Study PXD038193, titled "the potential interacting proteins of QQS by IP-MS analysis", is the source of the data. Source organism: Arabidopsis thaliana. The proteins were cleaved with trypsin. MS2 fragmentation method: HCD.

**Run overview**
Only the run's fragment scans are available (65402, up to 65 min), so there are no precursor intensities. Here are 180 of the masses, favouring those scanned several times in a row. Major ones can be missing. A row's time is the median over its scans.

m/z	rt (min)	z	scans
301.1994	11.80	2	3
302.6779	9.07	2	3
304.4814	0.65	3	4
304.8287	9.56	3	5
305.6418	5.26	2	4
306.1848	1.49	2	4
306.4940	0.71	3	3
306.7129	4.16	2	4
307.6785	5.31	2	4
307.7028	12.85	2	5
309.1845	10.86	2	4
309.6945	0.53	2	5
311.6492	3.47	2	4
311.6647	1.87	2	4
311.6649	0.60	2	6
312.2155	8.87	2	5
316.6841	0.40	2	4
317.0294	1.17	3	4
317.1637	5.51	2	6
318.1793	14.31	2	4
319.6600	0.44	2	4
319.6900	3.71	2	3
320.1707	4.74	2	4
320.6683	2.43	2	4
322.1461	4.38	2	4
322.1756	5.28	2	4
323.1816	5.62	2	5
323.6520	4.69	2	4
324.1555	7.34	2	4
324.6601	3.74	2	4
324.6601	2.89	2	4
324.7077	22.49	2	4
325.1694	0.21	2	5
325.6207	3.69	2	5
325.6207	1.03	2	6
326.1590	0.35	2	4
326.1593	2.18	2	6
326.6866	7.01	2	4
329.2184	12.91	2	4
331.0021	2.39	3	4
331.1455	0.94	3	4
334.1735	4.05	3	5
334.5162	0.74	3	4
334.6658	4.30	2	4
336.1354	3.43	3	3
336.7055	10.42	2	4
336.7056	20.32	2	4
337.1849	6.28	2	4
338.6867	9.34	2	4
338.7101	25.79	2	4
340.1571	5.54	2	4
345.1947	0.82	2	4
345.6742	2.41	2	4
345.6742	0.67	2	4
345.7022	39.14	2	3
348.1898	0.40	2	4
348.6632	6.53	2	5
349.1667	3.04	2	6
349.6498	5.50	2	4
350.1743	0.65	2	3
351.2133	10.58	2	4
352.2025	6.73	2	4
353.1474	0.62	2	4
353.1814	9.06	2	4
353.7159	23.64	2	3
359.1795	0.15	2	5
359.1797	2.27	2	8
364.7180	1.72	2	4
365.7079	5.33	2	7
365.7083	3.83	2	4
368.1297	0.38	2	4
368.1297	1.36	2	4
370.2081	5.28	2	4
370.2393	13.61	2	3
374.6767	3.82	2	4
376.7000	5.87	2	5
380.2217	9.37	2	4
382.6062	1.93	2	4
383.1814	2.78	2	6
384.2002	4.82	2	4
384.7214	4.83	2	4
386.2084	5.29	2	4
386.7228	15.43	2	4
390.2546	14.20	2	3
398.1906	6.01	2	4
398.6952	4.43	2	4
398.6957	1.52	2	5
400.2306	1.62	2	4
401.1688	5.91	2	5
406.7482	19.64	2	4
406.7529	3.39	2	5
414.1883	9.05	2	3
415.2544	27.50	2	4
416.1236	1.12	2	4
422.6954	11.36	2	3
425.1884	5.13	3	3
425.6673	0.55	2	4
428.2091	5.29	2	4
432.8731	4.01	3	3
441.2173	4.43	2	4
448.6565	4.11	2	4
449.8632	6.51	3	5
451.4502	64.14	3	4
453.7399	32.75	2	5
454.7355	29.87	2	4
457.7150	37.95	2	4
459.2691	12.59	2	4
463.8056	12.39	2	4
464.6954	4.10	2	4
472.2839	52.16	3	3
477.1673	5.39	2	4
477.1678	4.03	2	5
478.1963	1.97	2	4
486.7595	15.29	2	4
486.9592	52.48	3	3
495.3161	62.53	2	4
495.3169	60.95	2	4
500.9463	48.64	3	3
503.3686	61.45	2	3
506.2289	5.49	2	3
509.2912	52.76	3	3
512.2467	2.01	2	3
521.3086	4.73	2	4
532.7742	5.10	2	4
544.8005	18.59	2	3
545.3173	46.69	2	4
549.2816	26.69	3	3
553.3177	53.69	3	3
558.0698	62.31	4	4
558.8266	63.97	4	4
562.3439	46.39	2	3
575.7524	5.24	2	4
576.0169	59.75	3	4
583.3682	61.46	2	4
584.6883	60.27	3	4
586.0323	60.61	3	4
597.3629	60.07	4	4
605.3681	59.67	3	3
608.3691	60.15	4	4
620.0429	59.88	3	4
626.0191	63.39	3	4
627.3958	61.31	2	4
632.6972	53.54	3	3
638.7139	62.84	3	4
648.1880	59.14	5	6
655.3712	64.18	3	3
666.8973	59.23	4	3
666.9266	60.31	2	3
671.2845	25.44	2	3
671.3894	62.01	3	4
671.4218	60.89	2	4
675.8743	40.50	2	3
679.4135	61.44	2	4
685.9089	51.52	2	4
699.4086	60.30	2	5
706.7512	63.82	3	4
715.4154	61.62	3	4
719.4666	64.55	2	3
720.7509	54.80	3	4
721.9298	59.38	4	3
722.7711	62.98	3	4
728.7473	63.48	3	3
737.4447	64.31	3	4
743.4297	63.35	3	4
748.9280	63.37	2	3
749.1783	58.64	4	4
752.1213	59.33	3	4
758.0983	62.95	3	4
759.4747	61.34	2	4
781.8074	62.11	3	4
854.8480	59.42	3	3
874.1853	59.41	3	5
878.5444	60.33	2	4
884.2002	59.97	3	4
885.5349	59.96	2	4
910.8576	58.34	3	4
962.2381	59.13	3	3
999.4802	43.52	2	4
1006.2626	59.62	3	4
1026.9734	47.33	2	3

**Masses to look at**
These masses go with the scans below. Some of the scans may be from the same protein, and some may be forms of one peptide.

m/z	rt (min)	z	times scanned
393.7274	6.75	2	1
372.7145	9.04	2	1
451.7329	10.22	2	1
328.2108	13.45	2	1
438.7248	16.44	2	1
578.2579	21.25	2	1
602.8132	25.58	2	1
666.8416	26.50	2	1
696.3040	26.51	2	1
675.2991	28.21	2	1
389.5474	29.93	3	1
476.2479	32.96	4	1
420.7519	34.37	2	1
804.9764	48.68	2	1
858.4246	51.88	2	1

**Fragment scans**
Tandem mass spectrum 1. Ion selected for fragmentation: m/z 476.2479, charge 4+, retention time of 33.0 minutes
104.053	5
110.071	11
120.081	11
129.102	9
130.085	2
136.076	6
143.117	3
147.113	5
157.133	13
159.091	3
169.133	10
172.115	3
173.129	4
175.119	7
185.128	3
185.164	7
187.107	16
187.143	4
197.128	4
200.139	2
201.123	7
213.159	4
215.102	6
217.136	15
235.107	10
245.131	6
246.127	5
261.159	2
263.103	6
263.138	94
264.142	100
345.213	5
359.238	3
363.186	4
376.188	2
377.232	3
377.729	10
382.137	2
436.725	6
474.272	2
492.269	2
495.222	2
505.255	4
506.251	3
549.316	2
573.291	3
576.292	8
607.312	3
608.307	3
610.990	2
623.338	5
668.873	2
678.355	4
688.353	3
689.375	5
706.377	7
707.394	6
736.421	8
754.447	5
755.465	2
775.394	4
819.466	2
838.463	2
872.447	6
Assigned peaks:
- 175.119: y1
- 359.238: y3
- 474.272: y4
- 688.353: y6
- 775.394: y7
- 872.447: y8
- 436.725: y8++
- 505.255: y9++
- 668.873: y12++
- 573.291: y15+++
- 610.990: y16+++
- 185.128: b2
- 157.133: a2
- 110.071: H immonium
Sequences that fit:
1. ALDEHLITHPSDVDALR (90%)
Source protein: Uncharacterized protein (At3g53560, A0A384KTJ9)

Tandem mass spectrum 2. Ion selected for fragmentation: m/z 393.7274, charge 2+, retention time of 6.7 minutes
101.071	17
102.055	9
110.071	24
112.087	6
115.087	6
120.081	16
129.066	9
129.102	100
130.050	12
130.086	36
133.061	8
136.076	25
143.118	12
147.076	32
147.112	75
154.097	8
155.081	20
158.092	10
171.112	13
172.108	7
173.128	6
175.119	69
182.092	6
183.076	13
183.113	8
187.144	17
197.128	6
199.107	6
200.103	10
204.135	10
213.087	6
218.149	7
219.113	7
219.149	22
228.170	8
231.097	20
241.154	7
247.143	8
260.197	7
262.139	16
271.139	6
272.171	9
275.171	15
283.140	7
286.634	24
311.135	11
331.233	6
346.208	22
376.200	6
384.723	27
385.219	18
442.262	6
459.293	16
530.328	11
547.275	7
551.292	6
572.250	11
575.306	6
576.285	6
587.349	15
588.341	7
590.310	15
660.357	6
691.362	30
Assigned peaks:
- 147.112: y1
- 218.149: y2
- 275.171: y3
- 346.208: y4
- 459.293: y5
- 530.328: y6
- 587.349: y7
- 200.103: b2
- 129.102: y1-H2O
- 130.086: y1-NH3
- 442.262: y5-NH3
- 182.092: b2-H2O
- 183.076: b2-NH3
- 311.135: b4-NH3
- 551.292: b7-H2O
- 101.071: a1
- 172.108: a2
- 384.723: precursor-H2O++
Sequences that fit:
1. QAGAIAGAK (99%)
Source protein: Early nodulin-93 (At5g25940, A0A178U994)

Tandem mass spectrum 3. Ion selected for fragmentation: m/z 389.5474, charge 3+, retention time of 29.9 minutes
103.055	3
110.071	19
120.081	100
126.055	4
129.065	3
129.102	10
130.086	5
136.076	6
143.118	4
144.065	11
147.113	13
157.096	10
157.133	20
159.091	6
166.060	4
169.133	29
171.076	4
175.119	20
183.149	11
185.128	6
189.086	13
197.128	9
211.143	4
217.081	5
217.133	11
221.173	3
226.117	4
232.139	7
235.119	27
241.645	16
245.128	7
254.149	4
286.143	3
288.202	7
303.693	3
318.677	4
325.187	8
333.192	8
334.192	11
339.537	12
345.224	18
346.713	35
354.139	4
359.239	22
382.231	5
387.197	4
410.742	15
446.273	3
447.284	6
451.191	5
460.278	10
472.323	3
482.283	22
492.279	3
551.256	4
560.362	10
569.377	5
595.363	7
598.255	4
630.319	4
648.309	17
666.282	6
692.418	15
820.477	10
Assigned peaks:
- 175.119: y1
- 288.202: y2
- 359.239: y3
- 472.323: y4
- 569.377: y5
- 245.128: b2
- 598.255: b5
- 334.192: y6-NH3++
- 217.133: a2
- 354.139: HTD internal
- 451.191: PHTD internal
- 110.071: H immonium
- 120.081: F immonium
Sequences that fit:
1. FPHTDPLALR (98%)
Source protein: Mitogen-activated protein kinase 16 (MPK16, Q8W4J2)
Probable co-eluting peptide: FPVGAPIHGIR, charge 3, m/z 388.56; its peaks: y3 345.224, y4 482.283, y5 595.363, y6 692.418, y8 820.477

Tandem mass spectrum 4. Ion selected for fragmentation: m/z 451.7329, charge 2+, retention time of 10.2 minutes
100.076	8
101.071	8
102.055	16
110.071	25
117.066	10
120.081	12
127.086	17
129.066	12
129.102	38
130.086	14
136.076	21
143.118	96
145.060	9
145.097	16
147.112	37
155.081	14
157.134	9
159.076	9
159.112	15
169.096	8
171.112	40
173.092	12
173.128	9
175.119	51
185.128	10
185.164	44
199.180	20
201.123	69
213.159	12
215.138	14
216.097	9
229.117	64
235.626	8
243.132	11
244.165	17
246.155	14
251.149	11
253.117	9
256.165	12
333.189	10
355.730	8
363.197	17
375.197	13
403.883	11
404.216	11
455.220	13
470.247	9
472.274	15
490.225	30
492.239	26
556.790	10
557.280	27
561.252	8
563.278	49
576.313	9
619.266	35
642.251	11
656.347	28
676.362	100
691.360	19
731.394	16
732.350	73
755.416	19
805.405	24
Assigned peaks:
- 175.119: y1
- 246.155: y2
- 375.197: y3
- 490.225: y4
- 619.266: y5
- 732.350: y6
- 171.112: b2
- 143.118: a2
- 102.055: E immonium
Sequences that fit:
1. AVLEDEAR (99%)
Source protein: Probable fructokinase-4 (At3g59480, Q9M1B9)
Probable co-eluting peptide: SGPGSNVVVSHASR, charge 3, m/z 451.90; its peaks: b2 145.060, y3 333.189, y4 470.247, y5 557.280, y6 656.347, y7 755.416

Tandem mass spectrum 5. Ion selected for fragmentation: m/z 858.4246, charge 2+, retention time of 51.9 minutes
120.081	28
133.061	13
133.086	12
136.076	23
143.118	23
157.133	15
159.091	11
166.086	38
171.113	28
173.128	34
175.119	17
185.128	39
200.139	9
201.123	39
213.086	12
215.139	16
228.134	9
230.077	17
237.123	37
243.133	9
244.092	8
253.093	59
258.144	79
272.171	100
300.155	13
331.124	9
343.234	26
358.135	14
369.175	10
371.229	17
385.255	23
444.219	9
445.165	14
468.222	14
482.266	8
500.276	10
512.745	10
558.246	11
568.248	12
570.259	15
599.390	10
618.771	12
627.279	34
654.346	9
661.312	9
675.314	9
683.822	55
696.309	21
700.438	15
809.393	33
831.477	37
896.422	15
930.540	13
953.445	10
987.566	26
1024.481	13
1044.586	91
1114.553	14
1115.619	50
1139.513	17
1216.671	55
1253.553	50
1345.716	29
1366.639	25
Assigned peaks:
- 166.086: y1
- 237.123: y2
- 253.093: b2
- 568.248: b5
- 696.309: b6
- 809.393: b7
- 896.422: b8
- 953.445: b9
- 1024.481: b10
- 512.745: b10++
- 1139.513: b11
- 570.259: b11++
- 1253.553: b12
- 627.279: b12++
- 1366.639: b13
- 683.822: b13++
- 468.222: b9-H2O++
- 618.771: b12-NH3++
- 675.314: b13-NH3++
- 244.092: GAD internal
- 258.144: LSG internal
- 331.124: SGAD internal
- 358.135: GADN internal
- 120.081: F immonium
Sequences that fit:
1. DHPFAQLSGADNIIAF (99%)
Source protein: Bifunctional aspartokinase/homoserine dehydrogenase 1, chloroplastic (AKHSDH1, Q9SA18)

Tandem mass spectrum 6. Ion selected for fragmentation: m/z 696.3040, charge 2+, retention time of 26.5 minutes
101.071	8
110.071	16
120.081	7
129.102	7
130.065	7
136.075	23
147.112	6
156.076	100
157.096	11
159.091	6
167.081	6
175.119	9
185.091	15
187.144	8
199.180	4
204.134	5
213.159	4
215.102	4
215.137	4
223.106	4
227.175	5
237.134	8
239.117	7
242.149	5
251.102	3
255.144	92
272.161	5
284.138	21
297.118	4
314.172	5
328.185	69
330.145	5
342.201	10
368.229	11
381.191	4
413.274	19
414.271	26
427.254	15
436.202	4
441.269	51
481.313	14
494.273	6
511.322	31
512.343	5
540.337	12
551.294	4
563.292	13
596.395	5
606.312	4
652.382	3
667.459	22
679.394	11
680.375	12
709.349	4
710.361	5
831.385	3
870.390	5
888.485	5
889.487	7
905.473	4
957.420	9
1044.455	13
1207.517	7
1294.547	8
Assigned peaks: no assignments
Sequences that fit: unassigned

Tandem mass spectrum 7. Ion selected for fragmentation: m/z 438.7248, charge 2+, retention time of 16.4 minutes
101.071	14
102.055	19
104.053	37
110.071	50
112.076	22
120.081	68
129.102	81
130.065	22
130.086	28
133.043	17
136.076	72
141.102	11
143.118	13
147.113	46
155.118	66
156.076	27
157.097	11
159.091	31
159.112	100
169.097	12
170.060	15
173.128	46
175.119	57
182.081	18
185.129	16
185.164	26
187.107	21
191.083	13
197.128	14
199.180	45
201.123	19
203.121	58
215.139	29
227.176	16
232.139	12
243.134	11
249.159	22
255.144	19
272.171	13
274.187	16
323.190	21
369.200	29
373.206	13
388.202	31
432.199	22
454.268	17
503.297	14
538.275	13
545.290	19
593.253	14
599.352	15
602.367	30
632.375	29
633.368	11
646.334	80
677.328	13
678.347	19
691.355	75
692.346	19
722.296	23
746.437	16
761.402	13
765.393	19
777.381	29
Assigned peaks:
- 175.119: y1
- 272.171: y2
- 432.199: y3
- 545.290: y4
- 646.334: y5
- 777.381: y6
- 255.144: y2-NH3
- 203.121: a2
- 104.053: M immonium
- 133.043: C(cam) immonium
Sequences that fit:
1. VMTIC[Carbamidomethyl]PR (99%)
Source protein: Granule-bound starch synthase 1, chloroplastic/amyloplastic (GBSS1, Q9MAQ0)

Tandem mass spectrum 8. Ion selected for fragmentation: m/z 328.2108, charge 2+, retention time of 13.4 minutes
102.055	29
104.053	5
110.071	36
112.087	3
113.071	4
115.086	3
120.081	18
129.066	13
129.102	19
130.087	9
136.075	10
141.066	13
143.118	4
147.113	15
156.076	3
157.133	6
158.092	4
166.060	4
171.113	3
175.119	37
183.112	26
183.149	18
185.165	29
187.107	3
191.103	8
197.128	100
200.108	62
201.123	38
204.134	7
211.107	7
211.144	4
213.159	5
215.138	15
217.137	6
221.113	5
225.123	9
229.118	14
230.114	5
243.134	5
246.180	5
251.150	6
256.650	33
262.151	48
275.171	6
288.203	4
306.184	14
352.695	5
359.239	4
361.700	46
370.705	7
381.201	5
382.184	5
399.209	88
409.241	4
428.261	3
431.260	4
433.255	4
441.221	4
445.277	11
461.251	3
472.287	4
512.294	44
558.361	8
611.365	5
Assigned peaks:
- 147.113: y1
- 204.134: y2
- 275.171: y3
- 445.277: y5
- 558.361: y6
- 211.144: b2
- 129.102: y1-H2O
- 130.087: y1-NH3
- 187.107: y2-NH3
- 183.149: a2
Sequences that fit:
1. PLGLAGK (50%)
2. IPLAGGK (10%)
Source protein: Chlorophyll a-b binding protein, chloroplastic (AN1_LOCUS1714, A0A654EA44), if the peptide is right

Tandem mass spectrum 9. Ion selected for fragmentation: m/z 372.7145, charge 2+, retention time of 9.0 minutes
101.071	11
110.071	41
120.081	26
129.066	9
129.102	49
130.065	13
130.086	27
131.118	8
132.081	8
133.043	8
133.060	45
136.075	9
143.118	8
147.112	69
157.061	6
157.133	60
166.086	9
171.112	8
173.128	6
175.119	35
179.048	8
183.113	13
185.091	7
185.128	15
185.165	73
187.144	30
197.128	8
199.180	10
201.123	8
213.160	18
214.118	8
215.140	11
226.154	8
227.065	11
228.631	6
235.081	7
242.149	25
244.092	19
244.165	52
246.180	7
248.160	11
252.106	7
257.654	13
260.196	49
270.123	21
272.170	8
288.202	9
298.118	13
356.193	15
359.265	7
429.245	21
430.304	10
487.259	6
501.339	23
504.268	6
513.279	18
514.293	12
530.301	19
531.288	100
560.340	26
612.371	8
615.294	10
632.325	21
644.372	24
Assigned peaks:
- 147.112: y1
- 260.196: y2
- 359.265: y3
- 430.304: y4
- 501.339: y5
- 244.092: b2
- 129.102: y1-H2O
- 130.086: y1-NH3
- 612.371: y6-NH3
- 227.065: b2-NH3
- 101.071: Q immonium
Sequences that fit:
1. DQAAVLK (99%)
Source protein: Bifunctional aspartokinase/homoserine dehydrogenase 1, chloroplastic (AKHSDH1, Q9SA18) (or a close relative)

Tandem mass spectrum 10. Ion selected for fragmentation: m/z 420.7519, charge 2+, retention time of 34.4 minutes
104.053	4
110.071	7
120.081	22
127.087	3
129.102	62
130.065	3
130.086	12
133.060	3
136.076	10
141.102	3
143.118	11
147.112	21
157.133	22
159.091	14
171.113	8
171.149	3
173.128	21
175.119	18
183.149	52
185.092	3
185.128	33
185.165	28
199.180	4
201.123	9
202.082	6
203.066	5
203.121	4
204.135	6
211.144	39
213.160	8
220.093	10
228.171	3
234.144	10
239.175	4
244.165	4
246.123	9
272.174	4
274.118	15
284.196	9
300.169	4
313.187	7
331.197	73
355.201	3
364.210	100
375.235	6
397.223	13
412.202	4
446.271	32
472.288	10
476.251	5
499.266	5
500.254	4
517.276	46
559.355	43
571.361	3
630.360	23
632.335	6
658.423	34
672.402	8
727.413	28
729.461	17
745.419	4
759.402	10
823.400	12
Assigned peaks:
- 147.112: y1
- 234.144: y2
- 331.197: y3
- 517.276: y4
- 630.360: y5
- 727.413: y6
- 364.210: y6++
- 211.144: b2
- 129.102: y1-H2O
- 130.086: y1-NH3
- 313.187: y3-H2O
- 499.266: y4-H2O
- 500.254: y4-NH3
- 355.201: y6-H2O++
- 183.149: a2
- 185.092: PS internal
- 272.174: LW-CO internal
- 300.169: LW internal
- 397.223: PLW internal
- 159.091: W immonium
Sequences that fit:
1. LPLWPSK (99%)
Source protein: Probable fructokinase-4 (At3g59480, Q9M1B9)

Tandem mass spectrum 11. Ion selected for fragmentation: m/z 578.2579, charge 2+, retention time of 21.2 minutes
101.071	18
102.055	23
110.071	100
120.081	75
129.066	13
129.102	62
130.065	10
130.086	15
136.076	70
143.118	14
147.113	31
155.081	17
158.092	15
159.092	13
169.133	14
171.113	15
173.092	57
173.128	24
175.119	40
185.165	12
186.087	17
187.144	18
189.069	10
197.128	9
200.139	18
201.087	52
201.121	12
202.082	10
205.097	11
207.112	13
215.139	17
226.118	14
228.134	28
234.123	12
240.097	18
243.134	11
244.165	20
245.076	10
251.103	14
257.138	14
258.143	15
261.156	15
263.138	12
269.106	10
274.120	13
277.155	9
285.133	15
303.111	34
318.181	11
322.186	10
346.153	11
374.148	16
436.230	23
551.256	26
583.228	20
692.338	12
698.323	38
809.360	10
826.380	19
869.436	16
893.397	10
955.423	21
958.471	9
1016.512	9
Assigned peaks:
- 175.119: y1
- 322.186: y2
- 436.230: y3
- 551.256: y4
- 698.323: y5
- 826.380: y6
- 955.423: y7
- 201.087: b2
- 158.092: y1-NH3
- 809.360: y6-NH3
- 173.092: a2
- 101.071: Q immonium
- 102.055: E immonium
- 120.081: F immonium
Sequences that fit:
1. AEEQFDNFR (99%)
Source protein: Uncharacterized protein (At3g53560, A0A384KTJ9)

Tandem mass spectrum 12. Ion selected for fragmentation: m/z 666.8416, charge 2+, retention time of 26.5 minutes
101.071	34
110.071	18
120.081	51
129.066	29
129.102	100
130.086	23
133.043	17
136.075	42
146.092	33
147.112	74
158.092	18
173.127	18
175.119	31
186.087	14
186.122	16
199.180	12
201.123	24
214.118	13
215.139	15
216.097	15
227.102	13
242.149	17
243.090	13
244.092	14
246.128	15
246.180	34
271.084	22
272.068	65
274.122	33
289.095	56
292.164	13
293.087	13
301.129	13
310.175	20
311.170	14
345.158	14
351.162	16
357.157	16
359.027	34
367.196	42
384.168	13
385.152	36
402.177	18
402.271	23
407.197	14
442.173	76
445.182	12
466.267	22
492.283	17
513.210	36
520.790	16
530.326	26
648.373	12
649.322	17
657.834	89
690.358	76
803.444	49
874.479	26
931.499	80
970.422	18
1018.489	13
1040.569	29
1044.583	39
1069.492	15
Assigned peaks:
- 147.112: y1
- 246.180: y2
- 402.271: y4
- 530.326: y6
- 690.358: y7
- 803.444: y8
- 874.479: y9
- 931.499: y10
- 1044.583: y11
- 289.095: b2
- 402.177: b3
- 129.102: y1-H2O
- 130.086: y1-NH3
- 271.084: b2-H2O
- 272.068: b2-NH3
- 384.168: b3-H2O
- 385.152: b3-NH3
- 442.173: b4-NH3
- 513.210: b5-NH3
- 970.422: b10-H2O
- 1069.492: b11-H2O
- 101.071: a1
- 657.834: precursor-H2O++
- 129.066: GA internal
- 186.087: GAG internal
- 242.149: LGA internal
- 246.128: C[Carbamidomethyl]L-CO internal
- 274.122: C[Carbamidomethyl]L internal
- 345.158: AIC[Carbamidomethyl] internal
- 133.043: C(cam) immonium
Sequences that fit:
1. QC[Carbamidomethyl]LGAIC[Carbamidomethyl]GAGVVK (99%)
Source protein: Aquaporin PIP1-2 (PIP1-2, Q06611) (or a close relative)

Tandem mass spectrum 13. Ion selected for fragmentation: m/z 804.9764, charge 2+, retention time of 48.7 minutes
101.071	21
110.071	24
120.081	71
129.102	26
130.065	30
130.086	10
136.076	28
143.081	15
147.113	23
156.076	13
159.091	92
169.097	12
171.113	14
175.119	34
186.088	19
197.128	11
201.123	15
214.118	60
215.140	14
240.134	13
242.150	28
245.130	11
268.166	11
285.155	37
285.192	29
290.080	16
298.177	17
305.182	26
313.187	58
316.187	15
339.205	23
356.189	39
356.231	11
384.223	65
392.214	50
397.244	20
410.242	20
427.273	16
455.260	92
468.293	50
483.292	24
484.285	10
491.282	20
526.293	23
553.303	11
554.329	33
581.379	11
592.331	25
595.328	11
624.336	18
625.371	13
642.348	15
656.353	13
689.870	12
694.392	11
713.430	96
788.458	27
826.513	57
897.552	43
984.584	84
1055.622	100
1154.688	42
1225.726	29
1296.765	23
Assigned peaks:
- 175.119: y1
- 713.430: y7
- 826.513: y8
- 897.552: y9
- 984.584: y10
- 1055.622: y11
- 1154.688: y12
- 1225.726: y13
- 1296.765: y14
- 143.081: b2
- 214.118: b3
- 313.187: b4
- 384.223: b5
- 455.260: b6
- 554.329: b7
- 625.371: b8
- 484.285: y10-NH3++
- 694.392: b9-H2O
- 285.192: a4
- 356.231: a5
- 171.113: AV internal
- 201.123: TV internal
- 242.150: AAV internal
- 298.177: PTV internal
Sequences that fit:
1. AAAVAAVASAIPTVAAVR (99%)
Source protein: Early nodulin-93 (At5g25940, A0A178U994)

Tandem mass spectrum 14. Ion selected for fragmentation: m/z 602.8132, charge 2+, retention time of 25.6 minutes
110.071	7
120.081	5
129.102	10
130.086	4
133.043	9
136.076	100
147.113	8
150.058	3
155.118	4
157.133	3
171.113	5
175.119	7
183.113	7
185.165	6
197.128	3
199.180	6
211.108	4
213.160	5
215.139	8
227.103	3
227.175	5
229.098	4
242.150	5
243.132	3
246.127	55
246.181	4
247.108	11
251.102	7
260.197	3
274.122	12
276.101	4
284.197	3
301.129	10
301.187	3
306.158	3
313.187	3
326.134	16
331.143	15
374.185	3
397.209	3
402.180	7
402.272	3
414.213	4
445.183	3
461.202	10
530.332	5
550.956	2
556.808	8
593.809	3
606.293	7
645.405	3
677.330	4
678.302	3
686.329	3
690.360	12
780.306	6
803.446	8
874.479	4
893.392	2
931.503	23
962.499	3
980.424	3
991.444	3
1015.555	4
Relative to scan 12, this peptide measures about 128.06 Da lighter. Recurring here: that scan's y1, y2, y4, y6, y7, y8, y9 and y10. Moved by the same mass: that scan's b3 to 274.122 (b2 here).
Assigned peaks:
- 147.113: y1
- 246.181: y2
- 402.272: y4
- 530.332: y6
- 690.360: y7
- 803.446: y8
- 874.479: y9
- 931.503: y10
- 274.122: b2
- 331.143: b3
- 402.180: b4
- 129.102: y1-H2O
- 130.086: y1-NH3
- 133.043: a1
- 246.127: a2
- 374.185: a4
- 593.809: precursor-H2O++
- 242.150: LGA internal
Sequences that fit:
1. C[Carbamidomethyl]LGAIC[Carbamidomethyl]GAGVVK (99%)
Source protein: Aquaporin PIP1-2 (PIP1-2, Q06611) (or a close relative)

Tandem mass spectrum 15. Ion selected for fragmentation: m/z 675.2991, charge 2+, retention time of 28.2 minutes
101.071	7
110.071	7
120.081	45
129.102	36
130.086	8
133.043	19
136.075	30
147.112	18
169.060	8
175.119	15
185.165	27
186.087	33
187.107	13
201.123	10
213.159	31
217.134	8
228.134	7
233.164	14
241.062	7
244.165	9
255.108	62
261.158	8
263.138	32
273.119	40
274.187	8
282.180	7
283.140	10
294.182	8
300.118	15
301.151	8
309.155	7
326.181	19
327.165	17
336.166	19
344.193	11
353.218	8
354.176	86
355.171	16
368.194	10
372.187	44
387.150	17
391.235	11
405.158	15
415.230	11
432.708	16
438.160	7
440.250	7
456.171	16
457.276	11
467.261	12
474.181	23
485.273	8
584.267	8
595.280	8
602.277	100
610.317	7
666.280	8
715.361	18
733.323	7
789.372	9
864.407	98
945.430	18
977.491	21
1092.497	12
Assigned peaks:
- 147.112: y1
- 294.182: y2
- 610.317: y5
- 945.430: y8
- 1092.497: y9
- 595.280: y10++
- 405.158: b3
- 129.102: y1-H2O
- 130.086: y1-NH3
- 387.150: b3-H2O
- 133.043: a1
- 101.071: Q immonium
- 120.081: F immonium
- 136.075: Y immonium
Sequences that fit:
1. C[Carbamidomethyl]PFGYDSQTFK (99%)
Source protein: Protein NCA1 (NCA1, Q9M2V1)

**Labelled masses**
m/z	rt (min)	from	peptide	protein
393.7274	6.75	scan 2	QAGAIAGAK	Early nodulin-93 (A0A178U994)
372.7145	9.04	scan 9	DQAAVLK	AKHSDH1 (or a close relative)
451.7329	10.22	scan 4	AVLEDEAR	At3g59480
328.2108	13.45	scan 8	PLGLAGK (only a guess)	Chlorophyll a-b binding protein, chloroplastic (A0A654EA44), if the peptide is right
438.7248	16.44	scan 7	VMTIC[Carbamidomethyl]PR	GBSS1
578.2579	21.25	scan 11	AEEQFDNFR	Uncharacterized protein (A0A384KTJ9)
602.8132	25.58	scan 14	C[Carbamidomethyl]LGAIC[Carbamidomethyl]GAGVVK	PIP1-2 (or a close relative)
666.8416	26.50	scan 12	QC[Carbamidomethyl]LGAIC[Carbamidomethyl]GAGVVK	PIP1-2 (or a close relative)
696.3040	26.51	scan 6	unknown	-
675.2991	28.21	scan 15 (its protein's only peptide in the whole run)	C[Carbamidomethyl]PFGYDSQTFK	NCA1 (rests on one peptide)
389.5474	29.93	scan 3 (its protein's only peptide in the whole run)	FPHTDPLALR	MPK16 (rests on one peptide)
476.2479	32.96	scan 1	ALDEHLITHPSDVDALR	Uncharacterized protein (A0A384KTJ9)
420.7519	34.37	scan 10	LPLWPSK	At3g59480
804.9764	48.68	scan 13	AAAVAAVASAIPTVAAVR	Early nodulin-93 (A0A178U994)
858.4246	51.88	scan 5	DHPFAQLSGADNIIAF	AKHSDH1

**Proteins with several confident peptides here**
- Scans 1 and 11: 2 peptides of Uncharacterized protein (At3g53560, A0A384KTJ9). These scans cover residues 166-182 and 340-348 of its 388 residues.
- Scans 2 and 13: 2 peptides of Early nodulin-93 (At5g25940, A0A178U994). These scans cover residues 35-61 of its 115 residues.
- Scans 4 and 10: 2 peptides of Probable fructokinase-4 (At3g59480, Q9M1B9). These scans cover residues 176-182 and 281-288 of its 326 residues.
- Scans 5 and 9: 2 peptides of Bifunctional aspartokinase/homoserine dehydrogenase 1, chloroplastic (AKHSDH1, Q9SA18). These scans cover residues 573-579 and 855-870 of its 911 residues. 1 of the peptides could also come from a close relative.
- Scans 12 and 14: 2 peptides of Aquaporin PIP1-2 (PIP1-2, Q06611). These scans cover residues 139-151 of its 286 residues. Each could also come from a close relative.